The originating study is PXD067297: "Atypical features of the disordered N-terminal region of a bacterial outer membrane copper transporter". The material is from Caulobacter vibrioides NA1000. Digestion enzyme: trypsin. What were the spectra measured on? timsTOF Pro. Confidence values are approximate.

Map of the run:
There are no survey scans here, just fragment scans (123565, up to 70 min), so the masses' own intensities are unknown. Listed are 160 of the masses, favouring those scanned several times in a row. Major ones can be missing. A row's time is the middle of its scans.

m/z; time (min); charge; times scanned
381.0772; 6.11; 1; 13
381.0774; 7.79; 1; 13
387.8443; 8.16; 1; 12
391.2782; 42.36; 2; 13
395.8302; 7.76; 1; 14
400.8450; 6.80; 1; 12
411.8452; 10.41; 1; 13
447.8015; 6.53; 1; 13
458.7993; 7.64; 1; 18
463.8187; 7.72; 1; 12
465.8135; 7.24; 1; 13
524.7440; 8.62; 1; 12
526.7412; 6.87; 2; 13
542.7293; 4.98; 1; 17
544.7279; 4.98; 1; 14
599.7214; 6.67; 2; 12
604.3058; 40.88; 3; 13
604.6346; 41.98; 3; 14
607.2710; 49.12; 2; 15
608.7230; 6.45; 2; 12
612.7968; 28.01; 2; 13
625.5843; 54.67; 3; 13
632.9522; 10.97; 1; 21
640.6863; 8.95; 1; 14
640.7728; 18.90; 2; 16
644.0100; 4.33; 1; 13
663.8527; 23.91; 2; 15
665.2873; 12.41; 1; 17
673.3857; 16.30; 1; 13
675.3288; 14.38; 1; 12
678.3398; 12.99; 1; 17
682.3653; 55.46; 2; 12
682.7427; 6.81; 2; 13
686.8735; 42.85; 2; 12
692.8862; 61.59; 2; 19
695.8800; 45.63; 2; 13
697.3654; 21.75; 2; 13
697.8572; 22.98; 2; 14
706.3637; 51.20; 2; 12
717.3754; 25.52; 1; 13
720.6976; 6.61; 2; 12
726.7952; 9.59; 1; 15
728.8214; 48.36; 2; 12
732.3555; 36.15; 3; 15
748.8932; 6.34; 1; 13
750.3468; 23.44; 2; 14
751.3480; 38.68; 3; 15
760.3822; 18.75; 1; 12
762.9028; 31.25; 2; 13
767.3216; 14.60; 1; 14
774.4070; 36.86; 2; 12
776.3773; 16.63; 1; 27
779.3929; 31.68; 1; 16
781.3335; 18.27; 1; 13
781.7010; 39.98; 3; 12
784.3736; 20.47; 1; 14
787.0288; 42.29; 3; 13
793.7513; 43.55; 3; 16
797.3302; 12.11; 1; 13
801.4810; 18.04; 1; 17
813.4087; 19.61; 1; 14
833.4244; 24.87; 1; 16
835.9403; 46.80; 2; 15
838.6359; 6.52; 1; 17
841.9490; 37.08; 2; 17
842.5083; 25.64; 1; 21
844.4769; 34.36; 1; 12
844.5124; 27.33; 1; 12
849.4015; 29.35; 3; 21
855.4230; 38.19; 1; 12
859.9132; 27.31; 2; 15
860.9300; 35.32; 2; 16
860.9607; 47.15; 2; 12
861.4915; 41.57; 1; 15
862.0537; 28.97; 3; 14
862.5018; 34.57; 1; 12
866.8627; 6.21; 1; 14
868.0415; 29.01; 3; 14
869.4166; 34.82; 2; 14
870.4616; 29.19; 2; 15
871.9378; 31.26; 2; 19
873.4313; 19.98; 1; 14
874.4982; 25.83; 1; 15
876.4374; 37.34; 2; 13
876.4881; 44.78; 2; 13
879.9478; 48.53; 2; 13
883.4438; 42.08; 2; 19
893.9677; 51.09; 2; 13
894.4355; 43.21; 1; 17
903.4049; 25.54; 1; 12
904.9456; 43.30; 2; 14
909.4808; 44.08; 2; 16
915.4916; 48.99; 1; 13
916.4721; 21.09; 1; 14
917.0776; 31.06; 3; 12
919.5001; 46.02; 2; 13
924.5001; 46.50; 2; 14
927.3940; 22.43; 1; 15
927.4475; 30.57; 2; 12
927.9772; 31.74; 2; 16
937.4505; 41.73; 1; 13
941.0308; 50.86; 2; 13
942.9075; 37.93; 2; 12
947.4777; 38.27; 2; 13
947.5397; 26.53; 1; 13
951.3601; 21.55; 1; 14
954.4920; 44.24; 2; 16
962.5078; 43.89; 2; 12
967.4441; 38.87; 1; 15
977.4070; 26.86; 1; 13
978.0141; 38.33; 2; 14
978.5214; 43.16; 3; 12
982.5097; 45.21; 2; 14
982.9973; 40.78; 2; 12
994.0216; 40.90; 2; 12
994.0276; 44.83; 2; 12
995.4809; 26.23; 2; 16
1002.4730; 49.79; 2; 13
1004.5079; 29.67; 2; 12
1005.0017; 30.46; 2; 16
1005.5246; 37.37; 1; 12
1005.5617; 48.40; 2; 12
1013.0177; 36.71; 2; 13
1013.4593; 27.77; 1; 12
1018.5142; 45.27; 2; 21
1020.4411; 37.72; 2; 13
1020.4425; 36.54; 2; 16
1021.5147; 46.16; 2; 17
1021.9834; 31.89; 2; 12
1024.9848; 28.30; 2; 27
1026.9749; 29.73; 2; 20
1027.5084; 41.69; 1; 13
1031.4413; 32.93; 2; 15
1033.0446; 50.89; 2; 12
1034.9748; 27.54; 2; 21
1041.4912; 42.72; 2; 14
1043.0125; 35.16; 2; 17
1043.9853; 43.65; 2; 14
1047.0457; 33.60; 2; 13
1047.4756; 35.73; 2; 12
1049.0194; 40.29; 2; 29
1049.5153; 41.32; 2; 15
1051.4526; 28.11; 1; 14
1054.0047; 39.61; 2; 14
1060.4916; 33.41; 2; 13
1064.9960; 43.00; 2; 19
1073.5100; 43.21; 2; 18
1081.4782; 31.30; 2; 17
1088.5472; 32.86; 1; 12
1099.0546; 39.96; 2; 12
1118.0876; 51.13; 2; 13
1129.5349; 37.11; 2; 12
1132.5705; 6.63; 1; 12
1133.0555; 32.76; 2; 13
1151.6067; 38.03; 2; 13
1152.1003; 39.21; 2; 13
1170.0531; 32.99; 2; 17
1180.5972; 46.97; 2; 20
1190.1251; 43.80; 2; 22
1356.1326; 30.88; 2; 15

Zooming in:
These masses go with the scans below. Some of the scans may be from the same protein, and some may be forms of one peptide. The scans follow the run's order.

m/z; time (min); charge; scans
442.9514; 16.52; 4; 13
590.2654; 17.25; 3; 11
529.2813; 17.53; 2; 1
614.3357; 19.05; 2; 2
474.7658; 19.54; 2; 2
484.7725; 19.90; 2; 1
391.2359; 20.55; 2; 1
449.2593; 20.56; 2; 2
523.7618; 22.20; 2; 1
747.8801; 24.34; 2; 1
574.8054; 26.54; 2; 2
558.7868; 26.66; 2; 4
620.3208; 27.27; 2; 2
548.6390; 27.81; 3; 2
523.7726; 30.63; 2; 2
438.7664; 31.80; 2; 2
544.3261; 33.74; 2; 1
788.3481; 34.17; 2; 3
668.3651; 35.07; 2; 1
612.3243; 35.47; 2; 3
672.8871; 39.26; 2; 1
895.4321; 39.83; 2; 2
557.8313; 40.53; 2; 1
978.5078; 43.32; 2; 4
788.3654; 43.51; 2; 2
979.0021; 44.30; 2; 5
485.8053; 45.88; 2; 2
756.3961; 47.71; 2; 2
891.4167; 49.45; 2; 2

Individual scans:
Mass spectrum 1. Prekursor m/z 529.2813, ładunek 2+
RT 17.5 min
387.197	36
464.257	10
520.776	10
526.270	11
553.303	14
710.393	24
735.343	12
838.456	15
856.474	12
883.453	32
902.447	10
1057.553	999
Candidate: MAGAALRPDR
Certainty: uncertain
From: 2'-5' RNA ligase family protein (CCNA_01713, A0A0H3C8S8), if the peptide is right
Peak identities:
m/z 387.197: y3
m/z 520.776: p-NH3 2+
m/z 526.270: y4-NH3
m/z 710.393: y6-NH3
m/z 838.456: y8-NH3
m/z 883.453: b9
m/z 1057.553: p

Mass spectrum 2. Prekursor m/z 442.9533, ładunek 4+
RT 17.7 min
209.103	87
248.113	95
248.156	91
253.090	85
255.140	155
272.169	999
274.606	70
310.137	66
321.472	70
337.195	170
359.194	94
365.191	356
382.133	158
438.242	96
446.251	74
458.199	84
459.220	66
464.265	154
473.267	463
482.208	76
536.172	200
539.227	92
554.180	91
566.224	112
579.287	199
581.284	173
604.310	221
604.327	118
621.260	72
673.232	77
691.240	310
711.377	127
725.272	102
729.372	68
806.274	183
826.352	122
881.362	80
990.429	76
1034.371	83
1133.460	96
Candidate: HAGVVDLDHEDGHDPR
Certainty: secure
From: 2'-deoxycytidine 5'-triphosphate deaminase (CCNA_02320, A0A0H3C8S3)
Peak identities:
m/z 209.103: b2
m/z 248.113: b3-H2O
m/z 255.140: y2-NH3
m/z 272.169: y2
m/z 321.472: y8 3+
m/z 337.195: a4
m/z 365.191: b4
m/z 382.133: internal-DHE
m/z 446.251: b5-H2O
m/z 464.265: b5
m/z 539.227: y9 2+
m/z 579.287: b6
m/z 581.284: y5

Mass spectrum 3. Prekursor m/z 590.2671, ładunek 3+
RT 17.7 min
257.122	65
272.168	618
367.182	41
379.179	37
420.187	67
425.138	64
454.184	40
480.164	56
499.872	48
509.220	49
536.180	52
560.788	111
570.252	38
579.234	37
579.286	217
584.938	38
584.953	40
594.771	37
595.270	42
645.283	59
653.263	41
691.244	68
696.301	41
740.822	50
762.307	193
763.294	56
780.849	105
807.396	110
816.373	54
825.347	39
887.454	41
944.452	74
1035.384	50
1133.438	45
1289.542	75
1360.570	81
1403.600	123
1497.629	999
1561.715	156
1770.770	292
Candidate: HAGVVDLDHEDGHDPR
Certainty: secure
From: 2'-deoxycytidine 5'-triphosphate deaminase (CCNA_02320, A0A0H3C8S3)
Peak identities:
m/z 272.168: y2
m/z 425.138: internal-DGHD
m/z 579.286: b6
m/z 594.771: b11 2+
m/z 595.270: b11 2+ isotope
m/z 696.301: y6
m/z 780.849: y14 2+
m/z 807.396: b8
m/z 816.373: y15 2+
m/z 825.347: y7
m/z 944.452: b9
m/z 1497.629: b14

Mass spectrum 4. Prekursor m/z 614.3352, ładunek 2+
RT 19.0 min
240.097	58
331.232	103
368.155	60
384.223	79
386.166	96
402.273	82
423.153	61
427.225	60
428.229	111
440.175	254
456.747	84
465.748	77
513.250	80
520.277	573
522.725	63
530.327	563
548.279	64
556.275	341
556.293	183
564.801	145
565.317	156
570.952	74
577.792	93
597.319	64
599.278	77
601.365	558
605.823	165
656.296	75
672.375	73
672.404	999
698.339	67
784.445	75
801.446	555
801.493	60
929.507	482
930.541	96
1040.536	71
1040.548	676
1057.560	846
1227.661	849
Candidate: VAQQQ[+0.9840]AAGAALAK
Certainty: secure
From: Lipoprotein (CCNA_01445, A0A0H3C6J5)
Peak identities:
m/z 331.232: y3
m/z 386.166: internal-QQQ[+0.9840]
m/z 402.273: y4
m/z 427.225: b4
m/z 456.747: y10-NH3 2+
m/z 530.327: y6
m/z 556.275: b5
m/z 556.293: y12-NH3 2+
m/z 564.801: y12 2+
m/z 601.365: y7
m/z 605.823: p-NH3 2+
m/z 672.404: y8
m/z 698.339: b7
m/z 801.446: y9
m/z 929.507: y10
m/z 1040.536: y11-NH3
m/z 1057.560: y11
m/z 1227.661: p

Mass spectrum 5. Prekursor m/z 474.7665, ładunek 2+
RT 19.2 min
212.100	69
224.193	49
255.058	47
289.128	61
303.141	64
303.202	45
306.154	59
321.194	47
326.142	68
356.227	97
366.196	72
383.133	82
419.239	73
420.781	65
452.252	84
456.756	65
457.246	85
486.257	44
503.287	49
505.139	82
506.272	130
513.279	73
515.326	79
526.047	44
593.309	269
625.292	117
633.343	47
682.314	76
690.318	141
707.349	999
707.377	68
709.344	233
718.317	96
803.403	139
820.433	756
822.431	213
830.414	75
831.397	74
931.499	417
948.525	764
Candidate: KLNSSLMR
Certainty: secure
From: Endodeoxyribonuclease RusA (rusA, A0A0H3C8F8)
Peak identities:
m/z 289.128: y2-NH3
m/z 306.154: y2
m/z 356.227: b3
m/z 419.239: y3
m/z 506.272: y4
m/z 593.309: y5
m/z 690.318: y6-NH3
m/z 707.349: y6
m/z 803.403: y7-NH3
m/z 820.433: y7
m/z 948.525: p

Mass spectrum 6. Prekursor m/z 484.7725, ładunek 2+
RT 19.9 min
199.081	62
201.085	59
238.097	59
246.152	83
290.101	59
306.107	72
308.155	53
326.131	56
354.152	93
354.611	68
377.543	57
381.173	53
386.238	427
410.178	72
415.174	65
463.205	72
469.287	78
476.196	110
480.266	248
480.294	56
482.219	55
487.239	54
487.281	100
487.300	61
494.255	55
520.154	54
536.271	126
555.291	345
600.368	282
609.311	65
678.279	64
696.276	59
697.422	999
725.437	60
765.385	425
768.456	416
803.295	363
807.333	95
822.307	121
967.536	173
Candidate: AEAPLTPAAK
Certainty: secure
From: Flagellar motor switch protein FliM (fliM, B8GXB5)
Peak identities:
m/z 201.085: b2
m/z 386.238: y4
m/z 487.281: y5
m/z 600.368: y6
m/z 697.422: y7
m/z 768.456: y8

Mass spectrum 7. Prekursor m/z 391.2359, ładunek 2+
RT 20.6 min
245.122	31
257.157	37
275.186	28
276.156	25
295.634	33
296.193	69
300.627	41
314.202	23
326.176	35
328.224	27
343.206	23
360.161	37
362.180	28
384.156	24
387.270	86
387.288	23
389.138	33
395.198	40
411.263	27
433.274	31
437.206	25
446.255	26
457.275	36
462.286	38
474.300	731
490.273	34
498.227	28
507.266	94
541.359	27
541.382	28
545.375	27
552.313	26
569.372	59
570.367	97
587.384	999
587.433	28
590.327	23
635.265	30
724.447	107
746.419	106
Candidate: GHLSLVR
Certainty: secure
From: Pantothenate synthetase (panC, Q9A6C8)
Peak identities:
m/z 257.157: y2-NH3
m/z 387.270: y3
m/z 395.198: b4
m/z 457.275: y4-NH3
m/z 474.300: y4
m/z 490.273: b5-H2O
m/z 569.372: y5-H2O
m/z 570.367: y5-NH3
m/z 587.384: y5
m/z 724.447: y6

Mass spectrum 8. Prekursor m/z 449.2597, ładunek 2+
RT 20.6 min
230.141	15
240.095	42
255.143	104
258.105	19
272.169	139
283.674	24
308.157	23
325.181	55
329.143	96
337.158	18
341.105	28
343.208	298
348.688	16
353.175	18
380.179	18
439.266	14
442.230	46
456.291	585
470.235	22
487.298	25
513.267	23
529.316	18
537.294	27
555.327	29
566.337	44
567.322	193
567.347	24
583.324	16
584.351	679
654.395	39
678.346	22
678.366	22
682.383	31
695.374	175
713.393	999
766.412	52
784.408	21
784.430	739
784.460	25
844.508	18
Candidate: LAEQIAPR
Certainty: secure
From: Hypoxanthine-guanine phosphoribosyltransferase (CCNA_02297, A0A0H3CA25)
Peak identities:
m/z 255.143: y2-NH3
m/z 272.169: y2
m/z 329.143: internal-AEQ
m/z 343.208: y3
m/z 348.688: y6-NH3 2+
m/z 439.266: y4-NH3
m/z 442.230: b4
m/z 456.291: y4
m/z 567.322: y5-NH3
m/z 584.351: y5
m/z 713.393: y6
m/z 766.412: y7-H2O
m/z 784.430: y7

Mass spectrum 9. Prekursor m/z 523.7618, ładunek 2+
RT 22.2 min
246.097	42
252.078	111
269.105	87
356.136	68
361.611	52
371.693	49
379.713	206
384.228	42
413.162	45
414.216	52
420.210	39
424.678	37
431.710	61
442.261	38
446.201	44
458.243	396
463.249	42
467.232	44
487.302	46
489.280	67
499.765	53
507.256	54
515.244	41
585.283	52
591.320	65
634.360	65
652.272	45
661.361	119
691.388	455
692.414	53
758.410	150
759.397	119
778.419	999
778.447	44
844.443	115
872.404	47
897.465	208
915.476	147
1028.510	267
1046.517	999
Candidate: MHSGFQALR
Certainty: secure
From: Glutathione S-transferase (CCNA_02569, A0A0H3CA44)
Peak identities:
m/z 269.105: b2
m/z 356.136: b3
m/z 413.162: b4
m/z 458.243: y8 2+
m/z 487.302: y4
m/z 515.244: p-NH3 2+
m/z 634.360: y5
m/z 691.388: y6
m/z 778.419: y7
m/z 872.404: b8
m/z 897.465: y8-H2O
m/z 915.476: y8
m/z 1046.517: p

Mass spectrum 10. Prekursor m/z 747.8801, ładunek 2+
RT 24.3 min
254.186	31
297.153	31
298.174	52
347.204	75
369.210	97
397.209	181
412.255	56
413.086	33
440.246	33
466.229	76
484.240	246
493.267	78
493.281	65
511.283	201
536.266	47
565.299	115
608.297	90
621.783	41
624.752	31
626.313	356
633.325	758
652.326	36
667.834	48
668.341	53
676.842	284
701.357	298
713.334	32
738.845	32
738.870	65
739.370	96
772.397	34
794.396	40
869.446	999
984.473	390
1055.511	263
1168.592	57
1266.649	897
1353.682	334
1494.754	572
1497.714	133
Candidate: AASPLADPAPAADTAR
Certainty: secure
From: 7,8-dihydroneopterin aldolase (CCNA_00421, A0A0H3C4M3)
Peak identities:
m/z 298.174: internal-SPL
m/z 347.204: y3
m/z 369.210: internal-ASPL
m/z 397.209: internal-PLAD
m/z 412.255: a5
m/z 440.246: b5
m/z 493.281: b6-H2O
m/z 511.283: b6
m/z 565.299: internal-PLADPA
m/z 608.297: b7-H2O
m/z 626.313: b7
m/z 633.325: y13 2+
m/z 667.834: y14-H2O 2+
m/z 668.341: y14-H2O 2+ isotope
m/z 676.842: y14 2+
m/z 701.357: y7
m/z 738.870: p-H2O 2+
m/z 739.370: p-NH3 2+
m/z 772.397: y8
m/z 794.396: b9
m/z 869.446: y9
m/z 984.473: y10
m/z 1055.511: y11
m/z 1168.592: y12
m/z 1494.754: p

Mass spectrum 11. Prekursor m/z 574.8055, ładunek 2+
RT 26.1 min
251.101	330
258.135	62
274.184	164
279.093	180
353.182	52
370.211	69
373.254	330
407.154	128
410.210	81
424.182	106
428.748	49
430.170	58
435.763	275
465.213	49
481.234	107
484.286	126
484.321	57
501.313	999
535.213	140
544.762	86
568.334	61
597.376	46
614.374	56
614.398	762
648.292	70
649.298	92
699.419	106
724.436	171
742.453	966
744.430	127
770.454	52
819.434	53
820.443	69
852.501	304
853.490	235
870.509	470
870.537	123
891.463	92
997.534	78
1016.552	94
Candidate: DYQQLQVVR
Certainty: secure
From: Pantothenate synthetase (panC, Q9A6C8)
Peak identities:
m/z 251.101: a2
m/z 274.184: y2
m/z 279.093: b2
m/z 373.254: y3
m/z 407.154: b3
m/z 435.763: y7 2+
m/z 484.286: y4-NH3
m/z 501.313: y4
m/z 535.213: b4
m/z 597.376: y5-NH3
m/z 614.398: y5
m/z 648.292: b5
m/z 742.453: y6
m/z 853.490: y7-NH3
m/z 870.509: y7
m/z 1016.552: y8-NH3

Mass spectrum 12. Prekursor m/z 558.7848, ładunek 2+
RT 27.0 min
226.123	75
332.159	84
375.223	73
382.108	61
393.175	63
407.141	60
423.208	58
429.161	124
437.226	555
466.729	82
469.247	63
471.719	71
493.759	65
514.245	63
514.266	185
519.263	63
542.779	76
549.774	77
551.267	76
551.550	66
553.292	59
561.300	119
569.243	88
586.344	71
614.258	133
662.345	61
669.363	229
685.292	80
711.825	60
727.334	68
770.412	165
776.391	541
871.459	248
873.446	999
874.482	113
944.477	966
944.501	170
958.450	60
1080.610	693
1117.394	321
Candidate: ATAPNTWDLK
Certainty: secure
From: Lipoprotein (CCNA_01445, A0A0H3C6J5)
Peak identities:
m/z 375.223: y3
m/z 437.226: y7 2+
m/z 514.266: y9-H2O 2+
m/z 549.774: p-H2O 2+
m/z 561.300: y4
m/z 614.258: internal-PNTWD
m/z 662.345: y5
m/z 727.334: internal-PNTWDL
m/z 776.391: y6
m/z 873.446: y7
m/z 944.477: y8

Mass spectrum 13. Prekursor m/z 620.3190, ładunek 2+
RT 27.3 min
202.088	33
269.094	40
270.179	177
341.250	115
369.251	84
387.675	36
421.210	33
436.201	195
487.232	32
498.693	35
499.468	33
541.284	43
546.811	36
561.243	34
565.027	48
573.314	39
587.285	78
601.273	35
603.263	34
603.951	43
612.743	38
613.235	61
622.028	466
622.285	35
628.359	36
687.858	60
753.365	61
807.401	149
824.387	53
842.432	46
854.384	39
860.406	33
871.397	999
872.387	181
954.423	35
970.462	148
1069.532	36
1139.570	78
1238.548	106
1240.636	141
Candidate: VAVVPTM[+15.9949]GALHE
Certainty: favoured
From: Pantothenate synthetase (panC, Q9A6C8), if the peptide is right
Peak identities:
m/z 270.179: b3
m/z 369.251: b4
m/z 387.675: y7 2+
m/z 436.201: y8 2+
m/z 587.285: internal-PTM[+15.9949]GAL
m/z 807.401: y8-CH4SO
m/z 842.432: b9
m/z 871.397: y8
m/z 970.462: y9
m/z 1069.532: y10

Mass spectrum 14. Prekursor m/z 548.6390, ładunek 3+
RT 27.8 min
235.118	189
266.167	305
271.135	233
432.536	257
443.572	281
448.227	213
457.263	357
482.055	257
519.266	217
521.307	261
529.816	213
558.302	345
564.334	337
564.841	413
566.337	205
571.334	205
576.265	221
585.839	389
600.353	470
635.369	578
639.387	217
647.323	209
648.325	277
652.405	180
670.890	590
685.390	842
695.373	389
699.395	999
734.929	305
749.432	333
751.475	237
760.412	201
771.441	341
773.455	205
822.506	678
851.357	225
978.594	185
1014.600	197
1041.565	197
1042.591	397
Candidate: VEKPLALAPHAAAAGVE
Certainty: favoured
From: 7,8-dihydroneopterin aldolase (CCNA_00421, A0A0H3C4M3), if the peptide is right
Peak identities:
m/z 519.266: internal-PHAAAA
m/z 564.334: b11 2+
m/z 564.841: b11 2+ isotope
m/z 635.369: b13 2+
m/z 670.890: b14 2+
m/z 699.395: b15 2+
m/z 751.475: b7
m/z 822.506: b8

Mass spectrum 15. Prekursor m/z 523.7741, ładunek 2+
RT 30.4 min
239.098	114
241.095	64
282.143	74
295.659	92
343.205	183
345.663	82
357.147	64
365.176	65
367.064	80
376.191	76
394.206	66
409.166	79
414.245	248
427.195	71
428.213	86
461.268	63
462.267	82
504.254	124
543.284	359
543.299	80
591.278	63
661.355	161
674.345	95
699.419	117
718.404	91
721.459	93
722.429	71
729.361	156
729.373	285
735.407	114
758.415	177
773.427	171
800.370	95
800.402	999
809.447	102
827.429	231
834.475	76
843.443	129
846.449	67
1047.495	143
Candidate: FVAWEAPAR
Certainty: secure
From: Hypoxanthine-guanine phosphoribosyltransferase (CCNA_02297, A0A0H3CA25)
Peak identities:
m/z 343.205: y3
m/z 414.245: y4
m/z 504.254: b4
m/z 543.284: y5
m/z 729.373: y6
m/z 800.402: y7

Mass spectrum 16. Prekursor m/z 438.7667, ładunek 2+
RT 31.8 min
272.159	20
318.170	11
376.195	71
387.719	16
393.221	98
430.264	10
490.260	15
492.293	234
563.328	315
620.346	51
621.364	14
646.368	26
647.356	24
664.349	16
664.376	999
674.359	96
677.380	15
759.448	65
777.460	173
Candidate: VLTAVFAR
Certainty: secure
From: Hypoxanthine-guanine phosphoribosyltransferase (CCNA_02297, A0A0H3CA25)
Peak identities:
m/z 272.159: internal-TAV
m/z 376.195: y3-NH3
m/z 393.221: y3
m/z 492.293: y4
m/z 563.328: y5
m/z 646.368: y6-H2O
m/z 647.356: y6-NH3
m/z 664.376: y6
m/z 759.448: y7-H2O
m/z 777.460: y7

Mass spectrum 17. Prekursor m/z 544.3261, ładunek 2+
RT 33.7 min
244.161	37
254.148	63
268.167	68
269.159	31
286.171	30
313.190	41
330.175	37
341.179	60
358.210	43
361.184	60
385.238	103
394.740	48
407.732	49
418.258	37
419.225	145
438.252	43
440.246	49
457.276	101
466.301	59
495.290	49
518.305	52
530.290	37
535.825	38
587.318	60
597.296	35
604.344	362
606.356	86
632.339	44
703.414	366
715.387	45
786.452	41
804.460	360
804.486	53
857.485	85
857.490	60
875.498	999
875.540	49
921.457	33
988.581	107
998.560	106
Candidate: VIATVFVNPK
Certainty: secure
From: Pantothenate synthetase (panC, Q9A6C8)
Peak identities:
m/z 341.179: y3-NH3
m/z 358.210: y3
m/z 361.184: internal-FVN
m/z 419.225: internal-ATVF
m/z 438.252: y8 2+
m/z 440.246: y4-NH3
m/z 457.276: y4
m/z 466.301: b5-H2O
m/z 587.318: y5-NH3
m/z 604.344: y5
m/z 703.414: y6
m/z 786.452: y7-H2O
m/z 804.460: y7
m/z 857.490: y8-H2O
m/z 875.498: y8
m/z 988.581: y9

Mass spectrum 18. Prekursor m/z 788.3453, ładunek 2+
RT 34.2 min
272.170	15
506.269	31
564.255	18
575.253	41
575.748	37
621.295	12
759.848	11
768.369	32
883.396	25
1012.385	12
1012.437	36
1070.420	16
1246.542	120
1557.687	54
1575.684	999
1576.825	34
Candidate: [-17.0265]-QFAPHEDFDAYPR
Certainty: secure
From: Pantothenate synthetase (panC, Q9A6C8)
Peak identities:
m/z 272.170: y2
m/z 506.269: y4
m/z 564.255: b5
m/z 575.253: y9 2+
m/z 621.295: y5
m/z 768.369: y6
m/z 883.396: y7
m/z 1012.437: y8
m/z 1070.420: b9
m/z 1246.542: y10
m/z 1575.684: p

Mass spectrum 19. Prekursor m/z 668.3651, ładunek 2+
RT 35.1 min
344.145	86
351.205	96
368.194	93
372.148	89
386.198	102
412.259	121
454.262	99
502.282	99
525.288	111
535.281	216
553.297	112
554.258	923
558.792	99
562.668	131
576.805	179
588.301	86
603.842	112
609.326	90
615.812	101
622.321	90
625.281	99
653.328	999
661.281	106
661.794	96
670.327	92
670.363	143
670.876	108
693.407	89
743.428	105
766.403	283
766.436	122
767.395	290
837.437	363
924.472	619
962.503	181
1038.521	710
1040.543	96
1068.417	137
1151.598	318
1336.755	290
Candidate: AIINSALVSYER
Certainty: secure
From: Flagellar motor switch protein FliM (fliM, B8GXB5)
Peak identities:
m/z 412.259: b4
m/z 553.297: b6-NH3
m/z 554.258: y4
m/z 653.328: y5
m/z 766.403: y6
m/z 837.437: y7
m/z 924.472: y8
m/z 1038.521: y9
m/z 1151.598: y10

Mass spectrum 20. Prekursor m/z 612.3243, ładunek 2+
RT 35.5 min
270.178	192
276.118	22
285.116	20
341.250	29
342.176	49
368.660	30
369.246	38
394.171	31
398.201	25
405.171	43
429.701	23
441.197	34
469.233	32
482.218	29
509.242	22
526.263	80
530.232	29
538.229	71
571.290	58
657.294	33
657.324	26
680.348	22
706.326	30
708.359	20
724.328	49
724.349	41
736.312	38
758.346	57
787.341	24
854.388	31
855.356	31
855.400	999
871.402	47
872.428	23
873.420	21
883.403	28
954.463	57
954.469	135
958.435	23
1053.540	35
Candidate: VAVVPTMGALHE
Certainty: secure
From: Pantothenate synthetase (panC, Q9A6C8)
Peak identities:
m/z 270.178: b3
m/z 285.116: y2
m/z 341.250: a4
m/z 369.246: b4
m/z 398.201: y3
m/z 469.233: y4
m/z 526.263: y5
m/z 571.290: internal-PTMGAL
m/z 657.294: y6
m/z 758.346: y7
m/z 855.400: y8
m/z 954.469: y9
m/z 1053.540: y10

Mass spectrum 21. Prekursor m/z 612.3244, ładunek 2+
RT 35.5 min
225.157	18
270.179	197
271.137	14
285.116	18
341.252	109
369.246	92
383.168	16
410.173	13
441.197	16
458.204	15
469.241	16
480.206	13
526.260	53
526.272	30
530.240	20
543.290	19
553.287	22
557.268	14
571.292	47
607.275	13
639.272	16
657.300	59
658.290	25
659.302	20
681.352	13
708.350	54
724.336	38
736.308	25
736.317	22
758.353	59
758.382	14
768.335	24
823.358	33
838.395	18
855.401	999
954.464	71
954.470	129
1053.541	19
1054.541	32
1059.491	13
Same precursor as scan 20 and at about the same time. The peaks in common include scan 20's y2, y4, y5, y6, y7, y8, y9 and y10.
Candidate: VAVVPTMGALHE
Certainty: secure
From: Pantothenate synthetase (panC, Q9A6C8)
Peak identities:
m/z 270.179: b3
m/z 285.116: y2
m/z 341.252: a4
m/z 369.246: b4
m/z 458.204: internal-PTMGA
m/z 469.241: y4
m/z 526.260: y5
m/z 571.292: internal-PTMGAL
m/z 657.300: y6
m/z 758.353: y7
m/z 855.401: y8
m/z 954.470: y9
m/z 1053.541: y10

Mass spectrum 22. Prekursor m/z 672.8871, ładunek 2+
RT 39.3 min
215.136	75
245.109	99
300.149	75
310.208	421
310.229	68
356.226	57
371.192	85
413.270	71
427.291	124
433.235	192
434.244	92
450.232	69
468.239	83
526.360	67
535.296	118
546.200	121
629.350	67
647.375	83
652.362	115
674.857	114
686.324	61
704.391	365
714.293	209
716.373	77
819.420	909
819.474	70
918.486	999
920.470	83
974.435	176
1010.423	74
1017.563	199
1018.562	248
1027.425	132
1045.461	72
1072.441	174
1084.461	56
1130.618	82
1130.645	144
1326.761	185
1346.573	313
Candidate: LTLVVDGLTTQGK
Certainty: secure
From: Endodeoxyribonuclease RusA (rusA, A0A0H3C8F8)
Peak identities:
m/z 215.136: b2
m/z 310.208: b3-H2O
m/z 371.192: internal-VVDG
m/z 427.291: b4
m/z 433.235: y4
m/z 526.360: b5
m/z 629.350: y6-H2O
m/z 647.375: y6
m/z 704.391: y7
m/z 819.420: y8
m/z 918.486: y9
m/z 1017.563: y10
m/z 1018.562: y10 isotope
m/z 1130.645: y11

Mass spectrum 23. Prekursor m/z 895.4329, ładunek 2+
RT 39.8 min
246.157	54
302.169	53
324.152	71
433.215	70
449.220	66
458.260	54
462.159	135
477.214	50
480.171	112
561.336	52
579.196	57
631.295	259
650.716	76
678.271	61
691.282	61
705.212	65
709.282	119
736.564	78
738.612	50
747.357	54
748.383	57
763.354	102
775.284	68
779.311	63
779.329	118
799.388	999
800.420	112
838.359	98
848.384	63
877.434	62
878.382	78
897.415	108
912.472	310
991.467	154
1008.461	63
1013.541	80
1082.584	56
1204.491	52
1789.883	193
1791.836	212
Candidate: NDYSLDAVLPAPGAC[+57.0215]AR
Certainty: probable
From: Hypoxia transcriptional regulator FixK (fixK, A0A0H3C6K6)
Peak identities:
m/z 246.157: y2
m/z 462.159: b4-H2O
m/z 480.171: b4
m/z 631.295: y6
m/z 779.329: b7
m/z 799.388: y8
m/z 878.382: b8
m/z 912.472: y9
m/z 991.467: b9
m/z 1082.584: y11

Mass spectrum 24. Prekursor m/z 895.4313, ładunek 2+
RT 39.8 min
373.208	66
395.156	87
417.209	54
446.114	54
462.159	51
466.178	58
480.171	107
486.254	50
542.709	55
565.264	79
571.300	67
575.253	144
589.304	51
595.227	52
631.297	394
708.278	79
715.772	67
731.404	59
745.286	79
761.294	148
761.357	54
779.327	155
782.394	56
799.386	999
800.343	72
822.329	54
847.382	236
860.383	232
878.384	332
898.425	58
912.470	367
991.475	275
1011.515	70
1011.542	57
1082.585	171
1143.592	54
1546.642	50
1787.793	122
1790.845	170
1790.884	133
The same precursor as scan 23 and at about the same time. Shared peaks include scan 23's b4, b7, b8, b9, y6, y8, y9 and y11.
Candidate: NDYSLDAVLPAPGAC[+57.0215]AR
Certainty: probable
From: Hypoxia transcriptional regulator FixK (fixK, A0A0H3C6K6)
Peak identities:
m/z 462.159: b4-H2O
m/z 480.171: b4
m/z 575.253: b5-H2O
m/z 631.297: y6
m/z 708.278: b6
m/z 779.327: b7
m/z 799.386: y8
m/z 860.383: b8-H2O
m/z 878.384: b8
m/z 912.470: y9
m/z 991.475: b9
m/z 1011.542: y10
m/z 1082.585: y11

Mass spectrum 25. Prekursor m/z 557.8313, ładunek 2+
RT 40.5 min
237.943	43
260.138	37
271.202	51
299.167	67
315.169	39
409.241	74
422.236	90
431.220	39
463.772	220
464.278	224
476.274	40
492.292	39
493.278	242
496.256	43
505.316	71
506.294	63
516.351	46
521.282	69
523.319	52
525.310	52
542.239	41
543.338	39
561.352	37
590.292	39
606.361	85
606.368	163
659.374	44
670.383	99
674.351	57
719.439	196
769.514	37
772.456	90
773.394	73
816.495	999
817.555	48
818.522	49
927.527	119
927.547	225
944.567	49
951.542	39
Candidate: GIQPLIAFQK
Certainty: secure
From: 2'-5' RNA ligase family protein (CCNA_01713, A0A0H3C8S8)
Peak identities:
m/z 299.167: b3
m/z 422.236: y3
m/z 464.278: y8-NH3 2+
m/z 493.278: y4
m/z 606.361: y5
m/z 719.439: y6
m/z 816.495: y7
m/z 927.527: y8-NH3
m/z 944.567: y8
m/z 951.542: b9-NH3

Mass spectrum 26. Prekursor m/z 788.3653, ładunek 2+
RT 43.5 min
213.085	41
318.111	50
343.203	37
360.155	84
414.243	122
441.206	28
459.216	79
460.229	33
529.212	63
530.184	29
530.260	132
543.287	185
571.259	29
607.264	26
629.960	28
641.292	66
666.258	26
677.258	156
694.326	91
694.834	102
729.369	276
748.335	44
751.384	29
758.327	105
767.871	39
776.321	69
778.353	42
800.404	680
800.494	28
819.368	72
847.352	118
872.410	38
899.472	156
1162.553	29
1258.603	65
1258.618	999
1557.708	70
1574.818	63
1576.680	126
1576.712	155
Relative to scan 15, this peptide measures about 529.18 Da heavier. The peaks in common include scan 15's y3, y4, y5, y6 and y7.
Candidate: GMEPDFVAWEAPAR
Certainty: secure
From: Hypoxanthine-guanine phosphoribosyltransferase (CCNA_02297, A0A0H3CA25)
Peak identities:
m/z 213.085: internal-PD
m/z 318.111: b3
m/z 343.203: y3
m/z 360.155: internal-PDF
m/z 414.243: y4
m/z 530.184: b5
m/z 530.260: internal-PDFVA
m/z 543.287: y5
m/z 677.258: b6
m/z 694.326: y12 2+
m/z 694.834: y12 2+ isotope
m/z 729.369: y6
m/z 748.335: a7
m/z 758.327: b7-H2O
m/z 776.321: b7
m/z 800.404: y7
m/z 819.368: a8
m/z 847.352: b8
m/z 899.472: y8
m/z 1258.618: y11

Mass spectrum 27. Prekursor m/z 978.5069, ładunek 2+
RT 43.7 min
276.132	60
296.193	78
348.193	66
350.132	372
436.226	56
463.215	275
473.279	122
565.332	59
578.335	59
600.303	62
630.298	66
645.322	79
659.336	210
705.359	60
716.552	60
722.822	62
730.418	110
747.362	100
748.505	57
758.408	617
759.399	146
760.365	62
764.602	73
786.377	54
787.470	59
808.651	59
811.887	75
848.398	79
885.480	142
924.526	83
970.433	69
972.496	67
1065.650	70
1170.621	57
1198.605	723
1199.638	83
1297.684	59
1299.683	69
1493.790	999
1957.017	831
Candidate: FSDIPVVPTDVPTDGQIR
Certainty: probable
From: Lipoprotein (CCNA_01445, A0A0H3C6J5)
Peak identities:
m/z 350.132: b3
m/z 463.215: b4
m/z 473.279: y4
m/z 659.336: b6
m/z 758.408: b7
m/z 885.480: y8
m/z 1170.621: b11
m/z 1198.605: y11
m/z 1297.684: y12
m/z 1493.790: y14

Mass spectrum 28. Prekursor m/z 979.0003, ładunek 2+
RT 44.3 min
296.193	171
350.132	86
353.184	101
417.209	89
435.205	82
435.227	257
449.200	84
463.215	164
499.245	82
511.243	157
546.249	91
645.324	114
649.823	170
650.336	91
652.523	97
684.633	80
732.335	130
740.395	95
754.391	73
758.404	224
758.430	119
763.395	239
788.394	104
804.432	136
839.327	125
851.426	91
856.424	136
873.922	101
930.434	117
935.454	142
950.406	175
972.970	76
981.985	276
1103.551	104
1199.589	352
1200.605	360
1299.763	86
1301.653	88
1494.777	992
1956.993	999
Compared with scan 27, the neutral mass is about 0.99 Da heavier. Recurring here: scan 27's b3, b4 and b7. Shifted by that mass: scan 27's y11 to 1199.589, y14 to 1494.777.
Candidate: FSDIPVVPTDVPTDGQ[+0.9840]IR
Certainty: uncertain
From: Lipoprotein (CCNA_01445, A0A0H3C6J5), if the peptide is right
Peak identities:
m/z 296.193: internal-PVV
m/z 350.132: b3
m/z 463.215: b4
m/z 649.823: y12 2+
m/z 740.395: b7-H2O
m/z 758.404: b7
m/z 804.432: y15 2+
m/z 1199.589: y11
m/z 1494.777: y14

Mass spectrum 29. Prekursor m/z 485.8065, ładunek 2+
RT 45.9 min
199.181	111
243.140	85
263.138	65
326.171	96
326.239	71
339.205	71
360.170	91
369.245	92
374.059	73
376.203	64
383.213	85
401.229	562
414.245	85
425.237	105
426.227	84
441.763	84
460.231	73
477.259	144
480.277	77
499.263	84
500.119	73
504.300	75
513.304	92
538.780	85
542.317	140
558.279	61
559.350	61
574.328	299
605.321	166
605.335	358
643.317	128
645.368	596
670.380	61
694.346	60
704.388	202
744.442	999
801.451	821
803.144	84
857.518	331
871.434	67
Candidate: ILVAAWLGK
Certainty: secure
From: Pantothenate synthetase (panC, Q9A6C8)
Peak identities:
m/z 199.181: a2
m/z 326.239: b3
m/z 574.328: y5
m/z 645.368: y6
m/z 744.442: y7
m/z 857.518: y8

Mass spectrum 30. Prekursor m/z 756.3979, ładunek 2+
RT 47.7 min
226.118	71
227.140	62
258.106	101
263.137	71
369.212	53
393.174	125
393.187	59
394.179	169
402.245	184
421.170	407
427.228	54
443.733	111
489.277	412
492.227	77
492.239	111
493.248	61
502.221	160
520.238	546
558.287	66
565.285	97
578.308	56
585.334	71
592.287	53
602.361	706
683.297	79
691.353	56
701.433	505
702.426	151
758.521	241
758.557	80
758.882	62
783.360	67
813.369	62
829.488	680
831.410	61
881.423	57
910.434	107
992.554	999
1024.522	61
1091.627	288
Candidate: AADYVYQVISGAVR
Certainty: secure
From: Hypoxia transcriptional regulator FixK (fixK, A0A0H3C6K6)
Peak identities:
m/z 258.106: b3
m/z 263.137: internal-YV
m/z 393.174: a4
m/z 402.245: y4
m/z 421.170: b4
m/z 489.277: y5
m/z 502.221: b5-H2O
m/z 520.238: b5
m/z 585.334: y6-NH3
m/z 602.361: y6
m/z 683.297: b6
m/z 701.433: y7
m/z 829.488: y8
m/z 910.434: b8
m/z 992.554: y9
m/z 1091.627: y10

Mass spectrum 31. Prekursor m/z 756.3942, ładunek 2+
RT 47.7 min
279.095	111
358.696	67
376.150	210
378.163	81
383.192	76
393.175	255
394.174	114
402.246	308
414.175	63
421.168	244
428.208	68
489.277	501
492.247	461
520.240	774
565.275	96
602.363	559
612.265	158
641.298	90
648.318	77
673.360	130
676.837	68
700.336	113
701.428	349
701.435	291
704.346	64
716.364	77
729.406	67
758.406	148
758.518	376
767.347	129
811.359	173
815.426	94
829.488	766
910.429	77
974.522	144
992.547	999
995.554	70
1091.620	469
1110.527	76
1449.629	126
Same precursor as scan 30 and at about the same time. The peaks in common include scan 30's b8, y4, y5, y6, y7, y8, y9 and y10.
Candidate: AADYVYQVISGAVR
Certainty: secure
From: Hypoxia transcriptional regulator FixK (fixK, A0A0H3C6K6)
Peak identities:
m/z 279.095: internal-DY
m/z 378.163: internal-DYV
m/z 393.175: a4
m/z 402.246: y4
m/z 421.168: b4
m/z 489.277: y5
m/z 492.247: a5
m/z 520.240: b5
m/z 602.363: y6
m/z 676.837: y12-NH3 2+
m/z 701.428: y7
m/z 811.359: b7
m/z 829.488: y8
m/z 910.429: b8
m/z 992.547: y9
m/z 1091.620: y10

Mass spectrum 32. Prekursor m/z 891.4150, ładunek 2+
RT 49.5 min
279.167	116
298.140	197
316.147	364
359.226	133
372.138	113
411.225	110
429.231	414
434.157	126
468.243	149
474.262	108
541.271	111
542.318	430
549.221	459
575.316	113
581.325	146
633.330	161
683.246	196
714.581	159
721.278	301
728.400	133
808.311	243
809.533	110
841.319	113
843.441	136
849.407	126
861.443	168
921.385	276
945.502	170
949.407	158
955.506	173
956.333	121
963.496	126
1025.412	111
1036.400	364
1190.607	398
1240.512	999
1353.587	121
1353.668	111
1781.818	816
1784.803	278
Candidate: IDSLLGFDLSGDGSDDR
Certainty: secure
From: Flagellar motor switch protein FliM (fliM, B8GXB5)
Peak identities:
m/z 298.140: b3-H2O
m/z 316.147: b3
m/z 411.225: b4-H2O
m/z 429.231: b4
m/z 542.318: b5
m/z 549.221: y5
m/z 581.325: b6-H2O
m/z 721.278: y7
m/z 728.400: b7-H2O
m/z 808.311: y8
m/z 843.441: b8-H2O
m/z 861.443: b8
m/z 921.385: y9
m/z 1036.400: y10
m/z 1240.512: y12
m/z 1353.587: y13
m/z 1781.818: p

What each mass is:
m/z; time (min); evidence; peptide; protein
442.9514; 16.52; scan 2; HAGVVDLDHEDGHDPR; 2'-deoxycytidine 5'-triphosphate deaminase (A0A0H3C8S3)
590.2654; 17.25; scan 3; HAGVVDLDHEDGHDPR; 2'-deoxycytidine 5'-triphosphate deaminase (A0A0H3C8S3)
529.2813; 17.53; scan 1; MAGAALRPDR (uncertain); 2'-5' RNA ligase family protein (A0A0H3C8S8), if the peptide is right
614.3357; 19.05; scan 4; VAQQQ[+0.9840]AAGAALAK; Lipoprotein (A0A0H3C6J5)
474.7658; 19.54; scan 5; KLNSSLMR; rusA
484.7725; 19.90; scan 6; AEAPLTPAAK; fliM
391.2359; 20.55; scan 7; GHLSLVR; panC
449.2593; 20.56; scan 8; LAEQIAPR; Hypoxanthine-guanine phosphoribosyltransferase (A0A0H3CA25)
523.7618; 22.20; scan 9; MHSGFQALR; Glutathione S-transferase (A0A0H3CA44)
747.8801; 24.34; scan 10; AASPLADPAPAADTAR; 7,8-dihydroneopterin aldolase (A0A0H3C4M3)
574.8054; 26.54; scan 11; DYQQLQVVR; panC
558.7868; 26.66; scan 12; ATAPNTWDLK; Lipoprotein (A0A0H3C6J5)
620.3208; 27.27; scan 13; VAVVPTM[+15.9949]GALHE (uncertain); panC, if the peptide is right
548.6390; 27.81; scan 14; VEKPLALAPHAAAAGVE (uncertain); 7,8-dihydroneopterin aldolase (A0A0H3C4M3), if the peptide is right
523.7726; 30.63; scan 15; FVAWEAPAR; Hypoxanthine-guanine phosphoribosyltransferase (A0A0H3CA25)
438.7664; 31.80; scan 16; VLTAVFAR; Hypoxanthine-guanine phosphoribosyltransferase (A0A0H3CA25)
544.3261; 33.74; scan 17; VIATVFVNPK; panC
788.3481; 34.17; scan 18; [-17.0265]-QFAPHEDFDAYPR; panC
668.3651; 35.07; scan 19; AIINSALVSYER; fliM
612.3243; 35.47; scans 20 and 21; VAVVPTMGALHE; panC
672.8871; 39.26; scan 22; LTLVVDGLTTQGK; rusA
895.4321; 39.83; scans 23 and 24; NDYSLDAVLPAPGAC[+57.0215]AR; fixK
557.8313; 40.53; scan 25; GIQPLIAFQK; 2'-5' RNA ligase family protein (A0A0H3C8S8)
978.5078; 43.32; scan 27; FSDIPVVPTDVPTDGQIR; Lipoprotein (A0A0H3C6J5)
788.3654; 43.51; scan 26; GMEPDFVAWEAPAR; Hypoxanthine-guanine phosphoribosyltransferase (A0A0H3CA25)
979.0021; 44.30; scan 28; FSDIPVVPTDVPTDGQ[+0.9840]IR (uncertain); Lipoprotein (A0A0H3C6J5), if the peptide is right
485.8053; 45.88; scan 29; ILVAAWLGK; panC
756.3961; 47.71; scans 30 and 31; AADYVYQVISGAVR; fixK
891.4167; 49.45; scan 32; IDSLLGFDLSGDGSDDR; fliM

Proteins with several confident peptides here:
- Scans 4, 12 and 27: 3 peptides of Lipoprotein (CCNA_01445, A0A0H3C6J5). These scans cover residues 56-73 and 76-98 of its 146 residues. Scan 28 may belong here too.
- Scans 5 and 22: 2 peptides of Endodeoxyribonuclease RusA (rusA, A0A0H3C8F8). These scans cover residues 38-50 and 134-141 of its 146 residues.
- Scans 6, 19 and 32: 3 peptides of Flagellar motor switch protein FliM (fliM, B8GXB5). These scans cover residues 57-73, 78-89 and 358-367 of its 374 residues.
- Scans 7, 11, 17, 18, 20, 21 and 29: 6 peptides of Pantothenate synthetase (panC, Q9A6C8). These scans cover residues 27-45, 54-76, 153-161 and 267-275 of its 285 residues. Scan 13 may belong here too.
- Scans 8, 15, 16 and 26: 4 peptides of Hypoxanthine-guanine phosphoribosyltransferase (CCNA_02297, A0A0H3CA25). These scans cover residues 40-47, 142-149 and 157-170 of its 193 residues.
- Scans 23, 24, 30 and 31: 2 peptides of Hypoxia transcriptional regulator FixK (fixK, A0A0H3C6K6). These scans cover residues 12-28 and 41-54 of its 216 residues.